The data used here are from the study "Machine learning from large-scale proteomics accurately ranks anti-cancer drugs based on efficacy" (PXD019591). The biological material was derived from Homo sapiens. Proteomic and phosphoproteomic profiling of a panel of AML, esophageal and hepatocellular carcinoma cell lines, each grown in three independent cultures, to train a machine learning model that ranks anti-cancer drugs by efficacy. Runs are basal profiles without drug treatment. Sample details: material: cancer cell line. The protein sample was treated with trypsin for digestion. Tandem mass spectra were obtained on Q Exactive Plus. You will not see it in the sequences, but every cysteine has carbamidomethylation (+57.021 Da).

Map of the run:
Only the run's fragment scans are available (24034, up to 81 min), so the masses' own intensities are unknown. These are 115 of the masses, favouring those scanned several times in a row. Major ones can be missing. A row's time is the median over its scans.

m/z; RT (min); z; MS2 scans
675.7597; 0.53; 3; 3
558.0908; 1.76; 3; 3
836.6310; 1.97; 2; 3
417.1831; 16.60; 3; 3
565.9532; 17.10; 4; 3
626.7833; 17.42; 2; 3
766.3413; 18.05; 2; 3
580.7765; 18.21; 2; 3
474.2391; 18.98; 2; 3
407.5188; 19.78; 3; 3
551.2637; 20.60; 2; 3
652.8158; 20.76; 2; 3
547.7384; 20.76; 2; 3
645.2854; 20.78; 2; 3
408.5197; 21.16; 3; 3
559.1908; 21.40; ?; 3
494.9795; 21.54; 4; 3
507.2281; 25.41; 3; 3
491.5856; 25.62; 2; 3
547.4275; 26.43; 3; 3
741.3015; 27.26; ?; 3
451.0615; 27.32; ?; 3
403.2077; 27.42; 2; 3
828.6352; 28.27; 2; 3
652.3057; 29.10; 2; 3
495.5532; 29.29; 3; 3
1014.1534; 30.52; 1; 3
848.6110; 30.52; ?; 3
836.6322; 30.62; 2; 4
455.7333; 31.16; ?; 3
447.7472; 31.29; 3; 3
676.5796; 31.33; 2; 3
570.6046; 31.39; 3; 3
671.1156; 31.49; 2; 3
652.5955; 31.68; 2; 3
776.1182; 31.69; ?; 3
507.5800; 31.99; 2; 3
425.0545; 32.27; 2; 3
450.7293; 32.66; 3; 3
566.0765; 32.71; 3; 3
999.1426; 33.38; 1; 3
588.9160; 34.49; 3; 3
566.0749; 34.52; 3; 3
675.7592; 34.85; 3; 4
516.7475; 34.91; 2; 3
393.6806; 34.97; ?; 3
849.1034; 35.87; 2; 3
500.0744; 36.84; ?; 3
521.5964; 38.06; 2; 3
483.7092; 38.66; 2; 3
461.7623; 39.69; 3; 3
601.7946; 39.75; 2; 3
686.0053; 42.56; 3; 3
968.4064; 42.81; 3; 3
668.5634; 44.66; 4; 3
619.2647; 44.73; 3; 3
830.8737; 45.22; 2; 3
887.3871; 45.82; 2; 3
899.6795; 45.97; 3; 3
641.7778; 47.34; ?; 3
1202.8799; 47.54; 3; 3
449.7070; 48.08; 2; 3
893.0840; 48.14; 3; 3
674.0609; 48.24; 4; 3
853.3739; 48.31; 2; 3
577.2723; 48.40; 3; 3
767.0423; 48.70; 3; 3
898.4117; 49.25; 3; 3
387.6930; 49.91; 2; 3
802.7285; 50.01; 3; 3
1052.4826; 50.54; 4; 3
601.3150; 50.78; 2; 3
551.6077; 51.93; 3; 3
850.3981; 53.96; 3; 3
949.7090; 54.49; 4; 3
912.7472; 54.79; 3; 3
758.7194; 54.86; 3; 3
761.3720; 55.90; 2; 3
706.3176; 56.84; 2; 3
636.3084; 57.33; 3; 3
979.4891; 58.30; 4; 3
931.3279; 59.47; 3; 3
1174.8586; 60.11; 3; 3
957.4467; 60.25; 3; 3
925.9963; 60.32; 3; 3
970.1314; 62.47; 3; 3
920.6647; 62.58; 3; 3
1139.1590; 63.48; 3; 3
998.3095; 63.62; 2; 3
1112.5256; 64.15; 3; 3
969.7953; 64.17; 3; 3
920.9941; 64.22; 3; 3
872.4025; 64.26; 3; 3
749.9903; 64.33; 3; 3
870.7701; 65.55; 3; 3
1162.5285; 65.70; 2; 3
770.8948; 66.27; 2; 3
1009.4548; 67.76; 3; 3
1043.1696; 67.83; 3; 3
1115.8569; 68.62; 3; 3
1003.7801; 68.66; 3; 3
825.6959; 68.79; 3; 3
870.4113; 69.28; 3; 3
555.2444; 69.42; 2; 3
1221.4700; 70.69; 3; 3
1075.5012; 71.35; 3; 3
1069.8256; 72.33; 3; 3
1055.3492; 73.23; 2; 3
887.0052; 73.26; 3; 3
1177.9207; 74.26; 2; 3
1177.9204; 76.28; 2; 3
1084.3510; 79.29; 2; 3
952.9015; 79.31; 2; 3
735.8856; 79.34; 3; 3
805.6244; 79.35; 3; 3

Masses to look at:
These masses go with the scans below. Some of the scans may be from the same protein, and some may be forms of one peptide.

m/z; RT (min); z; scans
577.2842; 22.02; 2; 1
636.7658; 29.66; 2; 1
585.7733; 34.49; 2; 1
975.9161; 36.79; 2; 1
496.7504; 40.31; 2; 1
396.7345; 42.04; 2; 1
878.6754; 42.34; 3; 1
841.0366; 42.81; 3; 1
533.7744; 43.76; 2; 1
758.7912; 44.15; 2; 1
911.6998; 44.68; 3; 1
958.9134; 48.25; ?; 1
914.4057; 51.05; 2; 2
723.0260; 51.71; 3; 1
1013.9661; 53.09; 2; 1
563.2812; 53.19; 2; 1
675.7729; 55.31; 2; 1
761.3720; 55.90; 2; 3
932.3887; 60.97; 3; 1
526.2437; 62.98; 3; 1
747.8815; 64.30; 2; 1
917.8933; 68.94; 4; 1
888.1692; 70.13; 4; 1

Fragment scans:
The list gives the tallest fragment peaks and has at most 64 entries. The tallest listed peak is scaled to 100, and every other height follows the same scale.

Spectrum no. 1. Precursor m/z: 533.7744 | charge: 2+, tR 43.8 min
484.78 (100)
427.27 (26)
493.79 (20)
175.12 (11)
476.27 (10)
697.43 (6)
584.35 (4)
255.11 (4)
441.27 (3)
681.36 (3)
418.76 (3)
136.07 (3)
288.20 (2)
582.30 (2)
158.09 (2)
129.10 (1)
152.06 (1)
Best hit: NRDVIT(+79.97)LR
Probability correct: 0.70
Annotation: 158.09 = y(1)-NH3, 175.12 = y(1), 288.20 = y(2), 484.78 = precursor-H3PO4++, 582.30 = y(4), 681.36 = y(5)

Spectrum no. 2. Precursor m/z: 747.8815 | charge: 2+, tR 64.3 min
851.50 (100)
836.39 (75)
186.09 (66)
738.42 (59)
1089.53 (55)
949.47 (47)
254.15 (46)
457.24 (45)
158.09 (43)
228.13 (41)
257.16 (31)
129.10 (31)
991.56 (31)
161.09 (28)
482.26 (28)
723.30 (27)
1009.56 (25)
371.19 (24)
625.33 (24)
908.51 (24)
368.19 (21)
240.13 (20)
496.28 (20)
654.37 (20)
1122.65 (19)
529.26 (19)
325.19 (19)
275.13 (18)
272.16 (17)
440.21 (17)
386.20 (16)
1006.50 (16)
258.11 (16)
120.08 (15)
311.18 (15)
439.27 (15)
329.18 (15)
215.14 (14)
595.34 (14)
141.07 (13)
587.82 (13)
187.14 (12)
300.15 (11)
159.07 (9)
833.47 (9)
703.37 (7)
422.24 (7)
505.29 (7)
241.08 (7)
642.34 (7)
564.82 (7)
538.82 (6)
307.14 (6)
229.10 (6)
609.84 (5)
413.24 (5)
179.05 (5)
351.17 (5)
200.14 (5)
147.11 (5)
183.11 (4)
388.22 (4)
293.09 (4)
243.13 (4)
Best hit: KQS(+79.97)LGELIGTLNAA
Probability correct: 0.99
Annotation: 158.09 = int NA-CO, 161.09 = y(2), 186.09 = int NA, 187.14 = int TL-CO, 200.14 = int LN-CO, 215.14 = int TL, 228.13 = int LN, 240.13 = b(2)-NH3, 243.13 = int EL, 254.15 = int IGT-H2O, 257.16 = b(2), 258.11 = y(3)-NH3, 272.16 = int IGT, 275.13 = y(3), 300.15 = int LGE, 329.18 = int TLN, 371.19 = y(4)-NH3, 386.20 = int GTLN, 388.22 = y(4), 413.24 = int LGEL, 439.27 = b(4)-H3PO4, 496.28 = b(5)-H3PO4, 505.29 = b(10)-H3PO4++, 529.26 = y(6)-NH3, 625.33 = b(6)-H3PO4, 642.34 = y(7)-NH3, 654.37 = b(13)-H3PO4++, 703.37 = b(13)++, 723.30 = b(6), 738.42 = b(7)-H3PO4, 836.39 = b(7), 851.50 = b(8)-H3PO4, 908.51 = b(9)-H3PO4, 949.47 = b(8), 1006.50 = b(9), 1009.56 = b(10)-H3PO4, 1089.53 = b(10)-H2O, 1122.65 = b(11)-H3PO4

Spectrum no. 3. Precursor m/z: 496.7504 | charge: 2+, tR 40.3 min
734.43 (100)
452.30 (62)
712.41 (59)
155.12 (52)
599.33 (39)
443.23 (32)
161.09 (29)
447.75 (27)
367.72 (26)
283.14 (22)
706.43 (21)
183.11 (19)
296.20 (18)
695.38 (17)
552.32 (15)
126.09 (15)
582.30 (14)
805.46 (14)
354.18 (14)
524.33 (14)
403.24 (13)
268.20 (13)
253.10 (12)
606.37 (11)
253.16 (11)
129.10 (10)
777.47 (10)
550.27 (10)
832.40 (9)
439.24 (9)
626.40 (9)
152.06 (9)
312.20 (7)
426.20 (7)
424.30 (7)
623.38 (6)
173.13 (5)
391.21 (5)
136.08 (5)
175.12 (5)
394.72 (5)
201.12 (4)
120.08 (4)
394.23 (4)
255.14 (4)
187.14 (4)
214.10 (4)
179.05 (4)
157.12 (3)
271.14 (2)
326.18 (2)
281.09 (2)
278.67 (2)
Best hit: S(+79.97)LLRPGQAA
Probability correct: 0.99
Annotation: 161.09 = y(2), 183.11 = b(2)-H3PO4, 253.10 = a(2), 271.14 = y(3)-H2O, 281.09 = b(2), 283.14 = int PGQ, 296.20 = b(3)-H3PO4, 354.18 = int PGQA, 367.72 = b(7)-H3PO4++, 403.24 = b(8)-H3PO4++, 426.20 = y(5)-NH3, 439.24 = int RPGQ, 443.23 = y(5), 452.30 = b(4)-H3PO4, 550.27 = b(4), 582.30 = y(6)-NH3, 599.33 = y(6), 606.37 = b(6)-H3PO4, 695.38 = y(7)-NH3, 712.41 = y(7), 734.43 = b(7)-H3PO4, 805.46 = b(8)-H3PO4, 832.40 = b(7)

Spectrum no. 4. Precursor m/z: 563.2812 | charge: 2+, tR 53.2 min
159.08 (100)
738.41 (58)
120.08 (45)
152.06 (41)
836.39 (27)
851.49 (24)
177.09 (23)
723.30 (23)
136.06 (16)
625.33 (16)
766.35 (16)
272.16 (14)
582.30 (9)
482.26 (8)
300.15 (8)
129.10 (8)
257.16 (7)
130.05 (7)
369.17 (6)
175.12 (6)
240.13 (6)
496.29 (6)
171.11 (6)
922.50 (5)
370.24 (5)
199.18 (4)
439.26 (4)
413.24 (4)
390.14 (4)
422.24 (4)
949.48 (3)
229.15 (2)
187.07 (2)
Relative to scan 2, the neutral mass is about 369.20 Da lighter. The peaks in common include scan 2's b(2), b(6), b(7) and b(8).
Best hit: KQS(+79.97)LGELIGT
Probability correct: 0.99
Annotation: 159.08 = y(2)-H2O, 171.11 = int LG, 177.09 = y(2), 187.07 = int GE, 240.13 = b(2)-NH3, 257.16 = b(2), 272.16 = y(3)-H2O, 300.15 = int LGE, 413.24 = int LGEL, 439.26 = b(4)-H3PO4, 496.29 = b(5)-H3PO4, 625.33 = b(6)-H3PO4, 723.30 = b(6), 738.41 = b(7)-H3PO4, 836.39 = b(7), 851.49 = b(8)-H3PO4, 949.48 = b(8)

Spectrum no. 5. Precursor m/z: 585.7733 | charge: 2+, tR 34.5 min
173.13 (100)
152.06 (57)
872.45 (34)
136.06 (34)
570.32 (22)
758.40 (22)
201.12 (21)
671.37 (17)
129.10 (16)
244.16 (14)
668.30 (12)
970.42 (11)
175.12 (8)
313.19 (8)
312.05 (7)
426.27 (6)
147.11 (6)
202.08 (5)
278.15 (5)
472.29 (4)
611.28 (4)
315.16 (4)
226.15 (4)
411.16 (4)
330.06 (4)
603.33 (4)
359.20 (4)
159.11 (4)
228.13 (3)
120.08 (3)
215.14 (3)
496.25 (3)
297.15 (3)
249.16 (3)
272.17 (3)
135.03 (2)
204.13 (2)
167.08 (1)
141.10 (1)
Best hit: SLNSTGSLS(+79.97)PK
Probability correct: 0.99
Annotation: 129.10 = y(1)-H2O, 147.11 = y(1), 173.13 = a(2), 201.12 = b(2), 202.08 = int NS, 226.15 = y(2)-H2O, 228.13 = int LN, 244.16 = y(2), 297.15 = b(3)-H2O, 313.19 = y(3)-H3PO4, 315.16 = b(3), 411.16 = y(3), 426.27 = y(4)-H3PO4, 570.32 = y(6)-H3PO4, 611.28 = y(5), 668.30 = y(6), 671.37 = y(7)-H3PO4, 758.40 = y(8)-H3PO4, 872.45 = y(9)-H3PO4, 970.42 = y(9)

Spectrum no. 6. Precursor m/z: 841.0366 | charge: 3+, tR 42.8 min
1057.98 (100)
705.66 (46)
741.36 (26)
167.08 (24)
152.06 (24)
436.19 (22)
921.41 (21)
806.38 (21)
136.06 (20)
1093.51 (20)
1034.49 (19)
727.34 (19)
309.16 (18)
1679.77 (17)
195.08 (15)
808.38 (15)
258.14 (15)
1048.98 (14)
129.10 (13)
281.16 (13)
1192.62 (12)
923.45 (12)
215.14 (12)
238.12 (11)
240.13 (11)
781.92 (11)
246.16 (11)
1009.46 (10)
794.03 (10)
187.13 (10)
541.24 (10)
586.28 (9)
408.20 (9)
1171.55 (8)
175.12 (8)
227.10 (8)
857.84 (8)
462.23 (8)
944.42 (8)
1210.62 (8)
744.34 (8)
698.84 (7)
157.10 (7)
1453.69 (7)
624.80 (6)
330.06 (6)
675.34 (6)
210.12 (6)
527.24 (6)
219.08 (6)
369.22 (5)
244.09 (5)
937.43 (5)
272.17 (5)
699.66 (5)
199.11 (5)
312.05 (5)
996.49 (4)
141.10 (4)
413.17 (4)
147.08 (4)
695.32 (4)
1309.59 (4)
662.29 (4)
Best hit: AS(+79.97)PAPGSGHPEGPGAHLDMNSLDRA
Probability correct: 0.99
Annotation: 199.11 = int PE-CO, 227.10 = int PE, 238.12 = b(3)-H3PO4, 246.16 = y(2), 309.16 = b(4)-H3PO4, 436.19 = int PGSGH, 586.28 = y(10)++, 675.34 = y(6), 695.32 = b(16)-H3PO4++, 698.84 = y(13)++, 727.34 = y(14)++, 744.34 = b(9)-H3PO4, 806.38 = y(7), 808.38 = precursor-H3PO4+++, 921.41 = y(8), 937.43 = y(18)++, 1009.46 = y(20)++, 1034.49 = y(9), 1048.98 = y(21)-H2O++, 1057.98 = y(21)++, 1093.51 = y(22)++, 1171.55 = y(10), 1453.69 = y(14), 1679.77 = y(16)

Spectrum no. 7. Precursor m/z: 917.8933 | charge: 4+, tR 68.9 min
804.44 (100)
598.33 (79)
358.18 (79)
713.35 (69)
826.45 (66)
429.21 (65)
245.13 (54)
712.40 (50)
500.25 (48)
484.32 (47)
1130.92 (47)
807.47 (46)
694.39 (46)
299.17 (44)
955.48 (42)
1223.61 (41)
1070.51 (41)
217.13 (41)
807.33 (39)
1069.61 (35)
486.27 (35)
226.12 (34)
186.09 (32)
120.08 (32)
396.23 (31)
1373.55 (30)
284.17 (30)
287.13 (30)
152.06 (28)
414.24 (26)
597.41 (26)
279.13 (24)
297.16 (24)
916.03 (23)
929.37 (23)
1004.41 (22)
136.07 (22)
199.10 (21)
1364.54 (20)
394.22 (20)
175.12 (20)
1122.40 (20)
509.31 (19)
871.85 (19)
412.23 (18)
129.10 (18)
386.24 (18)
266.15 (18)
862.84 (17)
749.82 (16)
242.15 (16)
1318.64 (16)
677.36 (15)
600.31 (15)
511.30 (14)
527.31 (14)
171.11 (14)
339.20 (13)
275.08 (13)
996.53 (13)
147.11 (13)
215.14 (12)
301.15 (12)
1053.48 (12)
Best hit: LGGSVLGQIPFLQNCEDEDS(+79.97)DEDDELDSVQHK
Probability correct: 0.99
Annotation: 120.08 = Imm-F, 147.11 = y(1), 171.11 = b(2), 186.09 = int GQ, 217.13 = int PF-CO, 242.15 = int QI, 245.13 = int PF, 275.08 = int NC, 284.17 = y(2), 297.16 = b(4)-H2O, 299.17 = int LGQ, 301.15 = int GGSV, 386.24 = a(5), 394.22 = y(3)-H2O, 396.23 = b(5)-H2O, 412.23 = y(3), 414.24 = b(5), 486.27 = int QIPF, 509.31 = b(6)-H2O, 511.30 = y(4), 527.31 = b(6), 598.33 = y(5), 600.31 = int PFLQN, 694.39 = b(8)-H2O, 712.40 = b(8), 713.35 = y(6), 749.82 = y(13)-H3PO4++, 807.33 = y(14)-H3PO4++, 807.47 = b(9)-H2O, 826.45 = y(7), 871.85 = y(15)-H3PO4++, 929.37 = y(16)-H3PO4++, 955.48 = y(8), 1053.48 = y(9)-NH3, 1069.61 = b(11), 1070.51 = y(9), 1130.92 = y(19)-H3PO4++, 1373.55 = y(23)-H3PO4++

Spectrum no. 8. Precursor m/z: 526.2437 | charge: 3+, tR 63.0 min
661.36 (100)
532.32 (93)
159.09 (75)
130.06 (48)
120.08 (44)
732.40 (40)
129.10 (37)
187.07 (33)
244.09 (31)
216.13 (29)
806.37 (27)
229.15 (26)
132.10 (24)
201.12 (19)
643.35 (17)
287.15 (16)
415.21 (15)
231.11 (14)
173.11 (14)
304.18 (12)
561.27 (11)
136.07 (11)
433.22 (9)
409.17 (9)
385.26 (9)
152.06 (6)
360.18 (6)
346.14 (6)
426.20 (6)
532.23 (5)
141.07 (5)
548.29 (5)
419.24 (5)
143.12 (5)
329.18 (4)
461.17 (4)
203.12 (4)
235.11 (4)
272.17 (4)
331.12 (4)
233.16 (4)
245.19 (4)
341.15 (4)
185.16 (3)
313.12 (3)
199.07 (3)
Best hit: SKT(+79.97)FDWAEFRPI
Probability correct: 0.85
Not ruled out: S(+79.97)KTFDWAEFRPI - 0.15
Same sequence; the site is what is uncertain.
Annotation (best match): 120.08 = Imm-F, 216.13 = b(2), 229.15 = y(2), 304.18 = int FR, 385.26 = y(3), 415.21 = int EFR-H2O, 433.22 = int EFR, 532.32 = y(4), 561.27 = b(5)-H3PO4, 643.35 = y(5)-H2O, 661.36 = y(5), 732.40 = y(6)

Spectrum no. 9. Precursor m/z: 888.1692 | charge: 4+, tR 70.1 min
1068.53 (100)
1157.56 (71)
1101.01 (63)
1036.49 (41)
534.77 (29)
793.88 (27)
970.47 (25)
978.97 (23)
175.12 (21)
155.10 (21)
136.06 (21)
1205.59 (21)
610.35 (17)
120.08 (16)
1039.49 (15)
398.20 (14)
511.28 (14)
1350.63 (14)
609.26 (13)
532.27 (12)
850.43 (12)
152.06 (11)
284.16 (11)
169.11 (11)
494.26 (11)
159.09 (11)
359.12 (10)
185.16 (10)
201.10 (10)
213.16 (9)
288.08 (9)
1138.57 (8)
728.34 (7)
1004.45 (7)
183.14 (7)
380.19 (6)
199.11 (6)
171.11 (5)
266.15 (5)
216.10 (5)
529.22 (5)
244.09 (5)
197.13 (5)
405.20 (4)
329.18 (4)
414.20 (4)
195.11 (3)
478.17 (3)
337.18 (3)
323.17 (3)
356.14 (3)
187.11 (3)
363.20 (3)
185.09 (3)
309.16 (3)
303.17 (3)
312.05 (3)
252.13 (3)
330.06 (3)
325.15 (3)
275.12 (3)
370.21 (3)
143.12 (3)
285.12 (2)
Best hit: S(+79.97)LTNLVAAGDDVLEDQEILMHHPPQVDELDR
Probability correct: 0.70
Not ruled out: SLT(+79.97)NLVAAGDDVLEDQEILMHHPPQVDELDR - 0.30
Same sequence; the site is what is uncertain.
Annotation (best match): 143.12 = int VA-CO, 171.11 = int VA, 175.12 = y(1), 185.16 = int LV-CO, 195.11 = int PP, 213.16 = int LV, 216.10 = int TN, 244.09 = int DQ, 275.12 = int HH, 284.16 = b(3)-H3PO4, 288.08 = int GDD, 323.17 = int PPQ, 329.18 = int LTN, 359.12 = int AGDD, 398.20 = b(4)-H3PO4, 478.17 = b(4)-H2O, 511.28 = b(5)-H3PO4, 532.27 = y(4), 534.77 = y(9)++, 609.26 = b(5), 610.35 = b(6)-H3PO4, 793.88 = y(13)++, 850.43 = y(14)++, 970.47 = y(16)-NH3++, 978.97 = y(16)++, 1004.45 = b(10)-H2O, 1036.49 = y(17)++, 1039.49 = b(11)-H3PO4, 1068.53 = y(9), 1101.01 = y(18)++, 1138.57 = b(12)-H3PO4, 1157.56 = y(19)++, 1205.59 = y(10), 1350.63 = y(23)++

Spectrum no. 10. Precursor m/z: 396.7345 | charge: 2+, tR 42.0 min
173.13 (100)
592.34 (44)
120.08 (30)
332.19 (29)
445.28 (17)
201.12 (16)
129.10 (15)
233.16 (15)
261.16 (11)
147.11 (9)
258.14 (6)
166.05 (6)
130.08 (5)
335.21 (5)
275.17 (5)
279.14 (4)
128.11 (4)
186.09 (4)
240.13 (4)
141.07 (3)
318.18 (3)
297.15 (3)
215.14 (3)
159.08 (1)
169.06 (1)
Best hit: SLFLGQK
Probability correct: 0.95
Annotation: 120.08 = Imm-F, 129.10 = y(1)-H2O, 130.08 = y(1)-NH3, 147.11 = y(1), 173.13 = a(2), 186.09 = int GQ, 201.12 = b(2), 233.16 = int LF-CO, 258.14 = y(2)-NH3, 261.16 = int LF, 275.17 = y(2), 318.18 = int FLG, 332.19 = y(3), 445.28 = y(4), 592.34 = y(5)

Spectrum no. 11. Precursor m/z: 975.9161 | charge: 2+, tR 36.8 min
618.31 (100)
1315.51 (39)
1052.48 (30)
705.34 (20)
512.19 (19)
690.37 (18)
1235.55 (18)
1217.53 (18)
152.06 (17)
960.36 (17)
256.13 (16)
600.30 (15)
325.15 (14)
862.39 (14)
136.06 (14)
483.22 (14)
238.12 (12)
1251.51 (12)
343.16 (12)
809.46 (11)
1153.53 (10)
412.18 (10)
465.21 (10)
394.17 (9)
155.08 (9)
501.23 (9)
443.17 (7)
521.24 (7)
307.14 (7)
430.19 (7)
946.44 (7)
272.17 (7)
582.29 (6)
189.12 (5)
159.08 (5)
Best hit: SM(+15.99)AHS(+79.97)PGPVSQASPGTSSAV
Probability correct: 0.90
Annotation: 155.08 = int PG, 159.08 = int AS, 189.12 = y(2), 238.12 = int ASP-H2O, 256.13 = int ASP, 343.16 = int SPGT, 430.19 = int PGTSS, 443.17 = b(4), 501.23 = int PGTSSA, 512.19 = b(5)-H3PO4, 600.30 = y(7)-H2O, 618.31 = y(7), 705.34 = y(8), 862.39 = b(9)-H3PO4, 960.36 = b(9), 1235.55 = b(13)-H3PO4, 1315.51 = b(13)-H2O

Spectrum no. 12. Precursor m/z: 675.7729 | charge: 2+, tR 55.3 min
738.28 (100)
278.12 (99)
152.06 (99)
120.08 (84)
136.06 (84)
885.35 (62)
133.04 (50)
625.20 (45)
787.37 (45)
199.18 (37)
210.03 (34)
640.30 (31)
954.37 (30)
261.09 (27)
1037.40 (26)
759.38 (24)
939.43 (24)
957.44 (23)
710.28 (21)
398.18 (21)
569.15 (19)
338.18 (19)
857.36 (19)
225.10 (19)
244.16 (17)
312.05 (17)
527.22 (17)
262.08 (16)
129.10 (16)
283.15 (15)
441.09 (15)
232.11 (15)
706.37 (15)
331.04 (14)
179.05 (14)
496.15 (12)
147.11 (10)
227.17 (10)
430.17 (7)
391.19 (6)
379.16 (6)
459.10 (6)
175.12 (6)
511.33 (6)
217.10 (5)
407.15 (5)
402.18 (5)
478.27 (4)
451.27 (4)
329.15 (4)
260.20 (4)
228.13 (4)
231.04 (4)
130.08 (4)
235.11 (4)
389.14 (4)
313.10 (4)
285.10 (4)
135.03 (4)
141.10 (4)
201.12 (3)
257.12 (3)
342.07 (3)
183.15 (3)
Best hit: RGS(+79.97)DELFSTCV
Probability correct: 0.99
Annotation: 120.08 = Imm-F, 133.04 = Imm-C(cam), 217.10 = int FS-H2O, 235.11 = int FS, 262.08 = int TC, 278.12 = y(2), 283.15 = b(3)-H3PO4, 379.16 = y(3), 398.18 = b(4)-H3PO4, 496.15 = b(4), 527.22 = b(5)-H3PO4, 625.20 = b(5), 640.30 = b(6)-H3PO4, 710.28 = a(6), 738.28 = b(6), 787.37 = b(7)-H3PO4, 857.36 = a(7), 885.35 = b(7), 954.37 = b(8)-H2O

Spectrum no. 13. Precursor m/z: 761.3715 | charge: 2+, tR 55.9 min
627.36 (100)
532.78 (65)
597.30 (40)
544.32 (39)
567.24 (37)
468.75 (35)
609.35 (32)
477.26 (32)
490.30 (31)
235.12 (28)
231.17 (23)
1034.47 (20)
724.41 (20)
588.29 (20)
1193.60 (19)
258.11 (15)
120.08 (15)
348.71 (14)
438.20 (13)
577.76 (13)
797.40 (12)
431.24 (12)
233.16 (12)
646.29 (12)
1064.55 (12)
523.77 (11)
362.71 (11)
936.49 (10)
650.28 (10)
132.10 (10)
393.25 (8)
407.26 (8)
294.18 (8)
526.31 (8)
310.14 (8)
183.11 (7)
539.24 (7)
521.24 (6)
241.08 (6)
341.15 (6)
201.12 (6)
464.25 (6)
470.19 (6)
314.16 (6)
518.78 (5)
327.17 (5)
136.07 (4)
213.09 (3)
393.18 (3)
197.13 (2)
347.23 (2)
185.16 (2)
Best hit: HPPVLT(+79.97)PPDQEVI
Probability correct: 0.99
Annotation: 132.10 = y(1), 197.13 = int PV, 213.09 = int PD, 231.17 = y(2), 235.12 = b(2), 258.11 = int QE, 294.18 = int PPV, 310.14 = int PPD, 314.16 = b(3)-H2O, 341.15 = int PDQ, 362.71 = b(7)-H3PO4++, 407.26 = int PPVL, 431.24 = b(4), 438.20 = int PPDQ, 468.75 = b(9)-H3PO4++, 470.19 = int PDQE, 526.31 = b(5)-H2O, 532.78 = b(10)-H3PO4++, 544.32 = b(5), 567.24 = int PPDQE, 597.30 = b(11)-H3PO4++, 627.36 = b(6)-H3PO4, 646.29 = b(11)++, 724.41 = b(7)-H3PO4, 797.40 = y(7), 936.49 = b(9)-H3PO4, 1034.47 = b(9), 1064.55 = b(10)-H3PO4, 1193.60 = b(11)-H3PO4

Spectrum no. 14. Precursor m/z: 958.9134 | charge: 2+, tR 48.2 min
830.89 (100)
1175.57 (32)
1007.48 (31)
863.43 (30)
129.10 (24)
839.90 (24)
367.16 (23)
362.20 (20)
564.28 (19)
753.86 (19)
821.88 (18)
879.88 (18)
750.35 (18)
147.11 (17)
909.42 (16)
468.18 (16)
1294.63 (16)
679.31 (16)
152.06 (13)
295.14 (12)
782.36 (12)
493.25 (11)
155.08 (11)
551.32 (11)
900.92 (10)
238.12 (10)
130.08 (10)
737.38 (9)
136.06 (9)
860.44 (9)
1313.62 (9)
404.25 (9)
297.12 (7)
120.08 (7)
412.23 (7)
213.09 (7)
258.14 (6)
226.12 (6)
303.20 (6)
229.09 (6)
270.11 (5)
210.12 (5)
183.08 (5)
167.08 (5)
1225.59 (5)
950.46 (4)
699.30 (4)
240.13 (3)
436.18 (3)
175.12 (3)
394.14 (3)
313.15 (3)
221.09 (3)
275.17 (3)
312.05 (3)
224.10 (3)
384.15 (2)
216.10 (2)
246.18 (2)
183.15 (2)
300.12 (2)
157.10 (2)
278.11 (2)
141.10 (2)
Best hit: GTPGPDSSGSLGS(+79.97)GEFTGVK
Probability correct: 0.70
Not ruled out: GTPGPDS(+79.97)SGSLGSGEFTGVK - 0.15; GTPGPDSSGS(+79.97)LGSGEFTGVK - 0.10
Same sequence; the site is what is uncertain.
Annotation (best match): 120.08 = Imm-F, 129.10 = y(1)-H2O, 130.08 = y(1)-NH3, 147.11 = y(1), 155.08 = int PG, 157.10 = int GV, 213.09 = int PD, 238.12 = b(3)-H2O, 240.13 = int GSL-H2O, 246.18 = y(2), 258.14 = int GSL, 270.11 = int GPD, 295.14 = b(4)-H2O, 300.12 = int PDS, 303.20 = y(3), 313.15 = b(4), 367.16 = int PGPD, 404.25 = y(4), 551.32 = y(5), 737.38 = y(7), 753.86 = y(16)-H3PO4++, 782.36 = y(17)-H3PO4++, 830.89 = y(18)-H3PO4++, 863.43 = y(9)-H3PO4, 879.88 = y(18)++, 1294.63 = y(14)-H3PO4

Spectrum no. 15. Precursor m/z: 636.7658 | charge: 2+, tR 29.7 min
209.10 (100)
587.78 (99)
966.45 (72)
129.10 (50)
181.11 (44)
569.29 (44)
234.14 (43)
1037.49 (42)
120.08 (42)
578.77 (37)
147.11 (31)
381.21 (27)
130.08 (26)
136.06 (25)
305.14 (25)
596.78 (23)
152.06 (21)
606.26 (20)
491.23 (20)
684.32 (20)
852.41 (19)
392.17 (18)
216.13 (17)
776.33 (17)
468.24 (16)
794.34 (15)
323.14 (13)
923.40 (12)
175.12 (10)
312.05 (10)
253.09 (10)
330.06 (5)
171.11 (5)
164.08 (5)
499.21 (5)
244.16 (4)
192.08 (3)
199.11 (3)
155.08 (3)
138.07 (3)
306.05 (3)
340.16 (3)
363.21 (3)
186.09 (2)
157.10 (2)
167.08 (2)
Best hit: HANS(+79.97)VDTSFSK
Probability correct: 0.99
Annotation: 120.08 = Imm-F, 129.10 = y(1)-H2O, 130.08 = y(1)-NH3, 147.11 = y(1), 181.11 = a(2), 186.09 = int AN, 209.10 = b(2), 216.13 = y(2)-H2O, 234.14 = y(2), 305.14 = b(3)-H2O, 323.14 = b(3), 363.21 = y(3)-H2O, 381.21 = y(3), 392.17 = b(4)-H3PO4, 468.24 = y(4), 491.23 = b(5)-H3PO4, 569.29 = y(5), 587.78 = precursor-H3PO4++, 606.26 = b(6)-H3PO4, 684.32 = y(6), 794.34 = b(8)-H3PO4, 852.41 = y(8)-H3PO4, 966.45 = y(9)-H3PO4, 1037.49 = y(10)-H3PO4

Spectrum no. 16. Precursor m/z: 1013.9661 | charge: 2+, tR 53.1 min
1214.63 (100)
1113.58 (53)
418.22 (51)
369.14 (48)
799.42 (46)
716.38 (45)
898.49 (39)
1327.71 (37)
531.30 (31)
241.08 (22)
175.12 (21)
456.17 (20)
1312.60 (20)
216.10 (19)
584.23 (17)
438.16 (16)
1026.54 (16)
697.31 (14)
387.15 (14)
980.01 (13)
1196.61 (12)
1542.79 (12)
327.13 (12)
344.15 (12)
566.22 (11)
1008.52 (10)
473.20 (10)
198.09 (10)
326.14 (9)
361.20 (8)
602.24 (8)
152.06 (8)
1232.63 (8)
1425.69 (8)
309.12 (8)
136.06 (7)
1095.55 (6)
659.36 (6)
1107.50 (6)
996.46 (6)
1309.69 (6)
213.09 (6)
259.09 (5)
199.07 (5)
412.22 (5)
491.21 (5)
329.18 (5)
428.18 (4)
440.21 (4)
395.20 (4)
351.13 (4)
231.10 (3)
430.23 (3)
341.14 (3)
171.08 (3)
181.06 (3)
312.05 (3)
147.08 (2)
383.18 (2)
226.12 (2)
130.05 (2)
Best hit: EEQSQITSQVT(+79.97)GQIGWR
Probability correct: 0.99
Annotation: 175.12 = y(1), 198.09 = int QS-H2O, 216.10 = int QS, 231.10 = a(2), 241.08 = b(2)-H2O, 259.09 = b(2), 329.18 = int SQI, 344.15 = int QSQ, 361.20 = y(2), 369.14 = b(3)-H2O, 387.15 = b(3), 418.22 = y(3), 430.23 = int SQIT, 456.17 = b(4)-H2O, 473.20 = int EQSQ, 531.30 = y(4), 584.23 = b(5)-H2O, 602.24 = b(5), 659.36 = y(5), 697.31 = b(6)-H2O, 716.38 = y(6), 799.42 = y(7)-H3PO4, 898.49 = y(8)-H3PO4, 996.46 = y(8), 1026.54 = y(9)-H3PO4, 1107.50 = y(9)-NH3, 1113.58 = y(10)-H3PO4, 1214.63 = y(11)-H3PO4, 1312.60 = y(11), 1327.71 = y(12)-H3PO4, 1425.69 = y(12), 1542.79 = y(14)-H3PO4

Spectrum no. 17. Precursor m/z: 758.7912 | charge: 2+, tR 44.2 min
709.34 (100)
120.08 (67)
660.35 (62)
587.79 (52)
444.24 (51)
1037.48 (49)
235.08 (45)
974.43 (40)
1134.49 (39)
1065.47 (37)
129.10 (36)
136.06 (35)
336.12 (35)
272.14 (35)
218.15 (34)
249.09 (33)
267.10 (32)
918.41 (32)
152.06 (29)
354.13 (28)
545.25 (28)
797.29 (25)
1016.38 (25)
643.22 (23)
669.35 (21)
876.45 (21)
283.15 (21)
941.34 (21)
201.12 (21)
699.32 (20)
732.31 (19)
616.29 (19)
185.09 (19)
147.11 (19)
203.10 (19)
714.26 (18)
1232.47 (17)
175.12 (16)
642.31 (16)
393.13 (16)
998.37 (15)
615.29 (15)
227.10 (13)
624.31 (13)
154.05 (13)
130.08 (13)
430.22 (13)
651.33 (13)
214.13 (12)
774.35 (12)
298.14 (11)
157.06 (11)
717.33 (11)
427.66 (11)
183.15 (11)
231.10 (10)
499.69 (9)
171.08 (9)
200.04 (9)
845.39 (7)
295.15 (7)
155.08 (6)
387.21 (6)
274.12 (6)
Best hit: RGS(+79.97)FDATGSGFSM(+15.99)T
Probability correct: 0.99
Annotation: 120.08 = Imm-F, 203.10 = y(2)-CH4SO, 214.13 = b(2), 249.09 = y(2)-H2O, 267.10 = y(2), 283.15 = b(3)-H3PO4, 336.12 = y(3)-H2O, 354.13 = y(3), 427.66 = b(8)-H2O++, 430.22 = b(4)-H3PO4, 499.69 = b(10)-H2O++, 545.25 = b(5)-H3PO4, 616.29 = b(6)-H3PO4, 643.22 = b(5), 714.26 = b(6), 717.33 = b(7)-H3PO4, 774.35 = b(8)-H3PO4, 797.29 = b(7)-H2O, 918.41 = b(10)-H3PO4, 941.34 = b(9)-H2O, 998.37 = b(10)-H2O, 1016.38 = b(10), 1065.47 = b(11)-H3PO4, 1232.47 = b(12)-H2O

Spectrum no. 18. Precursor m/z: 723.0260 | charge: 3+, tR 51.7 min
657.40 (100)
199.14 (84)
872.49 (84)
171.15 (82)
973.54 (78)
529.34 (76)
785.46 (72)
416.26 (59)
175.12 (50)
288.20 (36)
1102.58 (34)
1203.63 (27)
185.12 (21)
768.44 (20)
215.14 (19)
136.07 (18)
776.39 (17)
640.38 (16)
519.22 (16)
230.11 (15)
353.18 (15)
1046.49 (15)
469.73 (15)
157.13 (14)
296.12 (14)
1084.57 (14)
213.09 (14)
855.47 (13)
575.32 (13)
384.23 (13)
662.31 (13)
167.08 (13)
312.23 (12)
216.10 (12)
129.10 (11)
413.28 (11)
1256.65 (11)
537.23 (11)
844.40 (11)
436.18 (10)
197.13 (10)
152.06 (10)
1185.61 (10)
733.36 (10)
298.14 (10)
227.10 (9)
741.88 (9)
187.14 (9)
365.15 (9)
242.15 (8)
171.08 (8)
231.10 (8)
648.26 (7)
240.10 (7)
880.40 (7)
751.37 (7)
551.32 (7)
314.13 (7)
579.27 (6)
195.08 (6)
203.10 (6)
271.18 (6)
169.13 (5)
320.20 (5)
Best hit: VVLTSS(+79.97)PEATETSQQLQLR
Probability correct: 0.75
Not ruled out: VVLTS(+79.97)SPEATETSQQLQLR - 0.15; VVLTSSPEAT(+79.97)ETSQQLQLR - 0.05
Same sequence; the site is what is uncertain.
Annotation (best match): 171.15 = a(2), 175.12 = y(1), 187.14 = int LT-CO, 197.13 = int LT-H2O, 199.14 = b(2), 203.10 = int TE-CO, 213.09 = int TE-H2O, 215.14 = int LT, 216.10 = int SQ, 227.10 = int PE, 231.10 = int TE, 242.15 = int QL, 271.18 = y(2)-NH3, 288.20 = y(2), 298.14 = int PEA, 312.23 = b(3), 413.28 = b(4), 416.26 = y(3), 529.34 = y(4), 640.38 = y(5)-NH3, 657.40 = y(5), 741.88 = y(13)-H2O++, 768.44 = y(6)-NH3, 785.46 = y(6), 855.47 = y(7)-NH3, 872.49 = y(7), 973.54 = y(8), 1084.57 = y(9)-H2O, 1102.58 = y(9), 1185.61 = y(10)-H2O, 1203.63 = y(10), 1256.65 = y(11)-H2O

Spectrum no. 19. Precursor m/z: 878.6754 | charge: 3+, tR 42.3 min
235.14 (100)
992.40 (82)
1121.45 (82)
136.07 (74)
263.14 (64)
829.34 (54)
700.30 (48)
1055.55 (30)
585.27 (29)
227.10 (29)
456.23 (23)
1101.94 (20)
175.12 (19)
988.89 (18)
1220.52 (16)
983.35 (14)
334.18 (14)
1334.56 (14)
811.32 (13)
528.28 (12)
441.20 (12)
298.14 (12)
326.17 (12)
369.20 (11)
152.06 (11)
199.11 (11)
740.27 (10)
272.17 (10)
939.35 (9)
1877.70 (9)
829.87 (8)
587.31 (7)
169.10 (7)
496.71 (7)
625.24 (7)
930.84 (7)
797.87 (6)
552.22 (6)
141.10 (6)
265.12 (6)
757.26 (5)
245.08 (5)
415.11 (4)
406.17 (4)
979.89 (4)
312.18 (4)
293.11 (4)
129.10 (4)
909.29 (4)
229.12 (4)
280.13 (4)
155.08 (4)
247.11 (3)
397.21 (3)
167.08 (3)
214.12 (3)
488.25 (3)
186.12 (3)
Best hit: YVAPEVDS(+79.97)DDENVEYEDESGHR
Probability correct: 0.99
Annotation: 136.07 = Imm-Y, 141.10 = int AP-CO, 169.10 = int AP, 175.12 = y(1), 186.12 = int NV-CO, 199.11 = int PE-CO, 214.12 = int NV, 227.10 = int PE, 229.12 = int EV, 235.14 = a(2), 245.08 = int DE, 263.14 = b(2), 265.12 = int EY-CO, 280.13 = int APE-H2O, 293.11 = int EY, 298.14 = int APE, 312.18 = y(2), 326.17 = int PEV, 334.18 = b(3), 369.20 = y(3), 397.21 = int VAPE, 406.17 = y(7)-H2O++, 441.20 = int PEVD, 456.23 = y(4), 496.71 = y(8)++, 552.22 = y(9)-H2O++, 585.27 = y(5), 700.30 = y(6), 829.34 = y(7), 939.35 = y(16)-H3PO4++, 988.89 = y(17)-H3PO4++, 992.40 = y(8), 1101.94 = y(19)-H3PO4++, 1121.45 = y(9), 1220.52 = y(10), 1334.56 = y(11), 1877.70 = y(16)-H3PO4

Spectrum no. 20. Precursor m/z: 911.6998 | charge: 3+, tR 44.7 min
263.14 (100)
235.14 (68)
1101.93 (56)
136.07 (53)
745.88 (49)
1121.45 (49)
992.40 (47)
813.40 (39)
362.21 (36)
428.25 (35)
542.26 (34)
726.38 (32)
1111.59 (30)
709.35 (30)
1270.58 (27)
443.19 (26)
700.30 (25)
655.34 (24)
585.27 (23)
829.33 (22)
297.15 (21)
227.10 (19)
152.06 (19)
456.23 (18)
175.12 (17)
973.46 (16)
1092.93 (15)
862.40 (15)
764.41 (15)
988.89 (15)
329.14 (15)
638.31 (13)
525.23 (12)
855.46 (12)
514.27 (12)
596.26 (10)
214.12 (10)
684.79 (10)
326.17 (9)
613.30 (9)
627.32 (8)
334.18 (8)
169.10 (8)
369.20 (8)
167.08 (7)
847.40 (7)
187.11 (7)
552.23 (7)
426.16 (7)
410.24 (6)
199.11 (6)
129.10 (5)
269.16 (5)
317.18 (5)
Against scan 19, this peptide measures about 99.07 Da heavier. The peaks in common include that scan's y(1), y(3), y(4), y(5), y(6), y(8) and y(9). Shifted by that mass: scan 19's b(2) to 362.21 (b(3) here).
Best hit: VYVAPEVDS(+79.97)DDENVEYEDESGHR
Probability correct: 0.99
Annotation: 136.07 = Imm-Y, 169.10 = int AP, 175.12 = y(1), 199.11 = int PE-CO, 214.12 = int NV, 227.10 = int PE, 235.14 = a(2), 263.14 = b(2), 326.17 = int PEV, 334.18 = int YVA, 362.21 = b(3), 369.20 = y(3), 456.23 = y(4), 552.23 = y(9)-H2O++, 585.27 = y(5), 700.30 = y(6), 988.89 = y(17)-H3PO4++, 992.40 = y(8), 1101.93 = y(19)-H3PO4++, 1121.45 = y(9)

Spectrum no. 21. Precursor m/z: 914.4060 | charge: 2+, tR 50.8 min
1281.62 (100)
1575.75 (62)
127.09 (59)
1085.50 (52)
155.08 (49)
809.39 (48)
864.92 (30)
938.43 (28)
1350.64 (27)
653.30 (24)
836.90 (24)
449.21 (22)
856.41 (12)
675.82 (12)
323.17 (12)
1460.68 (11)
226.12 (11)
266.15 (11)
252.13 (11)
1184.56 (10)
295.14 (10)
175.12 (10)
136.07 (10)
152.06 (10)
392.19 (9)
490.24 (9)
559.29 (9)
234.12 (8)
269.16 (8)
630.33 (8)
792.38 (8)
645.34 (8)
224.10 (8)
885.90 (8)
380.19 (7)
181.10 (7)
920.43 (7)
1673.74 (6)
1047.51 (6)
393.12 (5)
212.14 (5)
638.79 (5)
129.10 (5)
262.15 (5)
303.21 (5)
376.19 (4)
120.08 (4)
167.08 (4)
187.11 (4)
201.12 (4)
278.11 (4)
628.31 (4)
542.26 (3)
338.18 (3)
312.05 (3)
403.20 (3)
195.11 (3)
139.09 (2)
Best hit: GPPQS(+79.97)PVFEGVYNNSR
Probability correct: 0.99
Annotation: 120.08 = Imm-F, 127.09 = a(2), 155.08 = b(2), 175.12 = y(1), 195.11 = int PP, 226.12 = int PQ, 234.12 = b(3)-H2O, 252.13 = b(3), 262.15 = y(2), 278.11 = int YN, 323.17 = int PPQ, 376.19 = y(3), 380.19 = b(4), 393.12 = int PQS(+79.97), 449.21 = b(5)-H3PO4, 490.24 = y(4), 645.34 = b(7)-H3PO4, 653.30 = y(5), 675.82 = y(12)-H3PO4++, 809.39 = y(7), 836.90 = y(15)-H3PO4++, 920.43 = y(8)-H2O, 938.43 = y(8), 1085.50 = y(9), 1184.56 = y(10), 1281.62 = y(11), 1350.64 = y(12)-H3PO4, 1575.75 = y(14)-H3PO4, 1673.74 = y(14)

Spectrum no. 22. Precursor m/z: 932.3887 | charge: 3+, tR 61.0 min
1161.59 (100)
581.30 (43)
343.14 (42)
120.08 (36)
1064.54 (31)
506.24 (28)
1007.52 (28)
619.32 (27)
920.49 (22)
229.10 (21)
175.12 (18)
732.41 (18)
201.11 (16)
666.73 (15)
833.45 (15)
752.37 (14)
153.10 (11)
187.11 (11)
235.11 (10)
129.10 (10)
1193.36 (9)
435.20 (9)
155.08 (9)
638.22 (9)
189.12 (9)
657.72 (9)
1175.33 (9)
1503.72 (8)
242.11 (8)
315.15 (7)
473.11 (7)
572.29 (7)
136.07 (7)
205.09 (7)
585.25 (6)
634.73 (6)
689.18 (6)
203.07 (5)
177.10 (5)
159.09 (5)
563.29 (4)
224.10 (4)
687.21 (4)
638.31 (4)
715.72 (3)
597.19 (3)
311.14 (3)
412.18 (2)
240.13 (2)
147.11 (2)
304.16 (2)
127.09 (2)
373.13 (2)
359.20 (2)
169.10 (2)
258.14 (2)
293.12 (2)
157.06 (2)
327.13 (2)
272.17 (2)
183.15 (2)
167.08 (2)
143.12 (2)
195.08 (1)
Best hit: SDSTNSEDNY(+79.97)VPMNPGSSTLLAMER
Probability correct: 0.35
Not ruled out: SDSTNS(+79.97)EDNYVPMNPGSSTLLAMER - 0.25; SDS(+79.97)TNSEDNYVPMNPGSSTLLAMER - 0.20; SDST(+79.97)NSEDNYVPMNPGSSTLLAMER - 0.15
Same sequence; the site is what is uncertain.
Annotation (best match): 127.09 = int PG-CO, 155.08 = int PG, 175.12 = y(1), 201.11 = int PM-CO, 203.07 = b(2), 224.10 = int PGS-H2O, 229.10 = int PM, 242.11 = int PGS, 304.16 = y(2), 343.14 = int PMN, 373.13 = b(4)-H2O, 435.20 = y(3), 473.11 = int DNY(+79.97), 506.24 = y(4), 572.29 = y(11)-H2O++, 581.30 = y(11)++, 619.32 = y(5), 638.31 = y(12)++, 732.41 = y(6), 752.37 = y(14)++, 833.45 = y(7), 920.49 = y(8), 1007.52 = y(9), 1064.54 = y(10), 1161.59 = y(11), 1193.36 = b(10), 1503.72 = y(14)

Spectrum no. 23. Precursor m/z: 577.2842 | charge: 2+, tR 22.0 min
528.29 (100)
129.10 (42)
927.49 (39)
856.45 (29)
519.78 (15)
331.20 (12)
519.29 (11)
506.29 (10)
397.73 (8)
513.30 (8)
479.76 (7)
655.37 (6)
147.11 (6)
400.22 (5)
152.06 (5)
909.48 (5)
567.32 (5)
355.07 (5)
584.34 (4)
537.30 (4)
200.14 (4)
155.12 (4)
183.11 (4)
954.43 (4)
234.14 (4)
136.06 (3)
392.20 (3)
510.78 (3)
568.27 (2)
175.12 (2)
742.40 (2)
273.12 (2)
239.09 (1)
Best hit: KAGGSAALS(+79.97)PSK
Probability correct: 0.99
Annotation: 129.10 = y(1)-H2O, 147.11 = y(1), 183.11 = b(2)-NH3, 200.14 = b(2), 234.14 = y(2), 273.12 = int AGGS, 331.20 = y(3), 400.22 = y(4)-H3PO4, 513.30 = y(5)-H3PO4, 528.29 = precursor-H3PO4++, 568.27 = precursor-H2O++, 584.34 = y(6)-H3PO4, 655.37 = y(7)-H3PO4, 742.40 = y(8)-H3PO4, 856.45 = y(10)-H3PO4, 909.48 = b(11)-H3PO4, 927.49 = y(11)-H3PO4, 954.43 = y(10)

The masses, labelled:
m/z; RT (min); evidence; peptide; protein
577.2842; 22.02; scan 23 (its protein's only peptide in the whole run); KAGGSAALS(+79.97)PSK; H1-10 (rests on one peptide)
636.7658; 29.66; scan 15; HANS(+79.97)VDTSFSK; DOCK10
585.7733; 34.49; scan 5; SLNSTGSLS(+79.97)PK; EPS15L1
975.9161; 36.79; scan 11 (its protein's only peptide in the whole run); SM(+15.99)AHS(+79.97)PGPVSQASPGTSSAV; MICAL1 (rests on one peptide)
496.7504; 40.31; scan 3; S(+79.97)LLRPGQAA; DOCK10
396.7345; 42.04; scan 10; SLFLGQK; MACROH2A1
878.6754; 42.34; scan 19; YVAPEVDS(+79.97)DDENVEYEDESGHR; GOPC
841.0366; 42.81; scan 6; AS(+79.97)PAPGSGHPEGPGAHLDMNSLDRA; TOMM70
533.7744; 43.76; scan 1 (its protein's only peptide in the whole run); NRDVIT(+79.97)LR (uncertain); STARD10, if the peptide is right (rests on one peptide)
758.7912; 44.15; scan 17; RGS(+79.97)FDATGSGFSM(+15.99)T; PLEC
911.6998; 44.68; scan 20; VYVAPEVDS(+79.97)DDENVEYEDESGHR; GOPC
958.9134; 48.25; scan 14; GTPGPDSSGSLGS(+79.97)GEFTGVK (site uncertain); EPS15L1
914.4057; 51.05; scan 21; GPPQS(+79.97)PVFEGVYNNSR; ATXN2L
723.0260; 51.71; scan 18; VVLTSS(+79.97)PEATETSQQLQLR (site uncertain); NFATC2IP
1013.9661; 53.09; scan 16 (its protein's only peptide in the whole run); EEQSQITSQVT(+79.97)GQIGWR; AP2M1 (rests on one peptide)
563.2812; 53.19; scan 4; KQS(+79.97)LGELIGT; TPI1
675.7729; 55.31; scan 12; RGS(+79.97)DELFSTCV; PTBP1
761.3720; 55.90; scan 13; HPPVLT(+79.97)PPDQEVI; PRKCB
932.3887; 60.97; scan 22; SDSTNSEDNY(+79.97)VPMNPGSSTLLAMER (site uncertain); GAB2
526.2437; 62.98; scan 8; SKT(+79.97)FDWAEFRPI (site uncertain); MPRIP
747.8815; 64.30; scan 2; KQS(+79.97)LGELIGTLNAA; TPI1
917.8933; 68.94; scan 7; LGGSVLGQIPFLQNCEDEDS(+79.97)DEDDELDSVQHK; STRN4
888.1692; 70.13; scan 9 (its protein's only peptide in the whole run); S(+79.97)LTNLVAAGDDVLEDQEILMHHPPQVDELDR (site uncertain); KCTD20 (rests on one peptide)

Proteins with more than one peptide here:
- Scans 2 and 4: 2 peptides of Triosephosphate isomerase (TPI1, P60174). These scans cover residues 19-32 of its 249 residues.
- Scans 3 and 15: 2 peptides of Dedicator of cytokinesis protein 10 (DOCK10, Q96BY6). These scans cover residues 12-20 and 1254-1264 of its 2186 residues.
- Scans 5 and 14: 2 peptides of Epidermal growth factor receptor substrate 15-like 1 (EPS15L1, Q9UBC2). These scans cover residues 247-257 and 365-384 of its 864 residues.
- Scans 19 and 20: 2 peptides of Golgi-associated PDZ and coiled-coil motif-containing protein (GOPC, Q9HD26). These scans cover residues 368-390 of its 462 residues.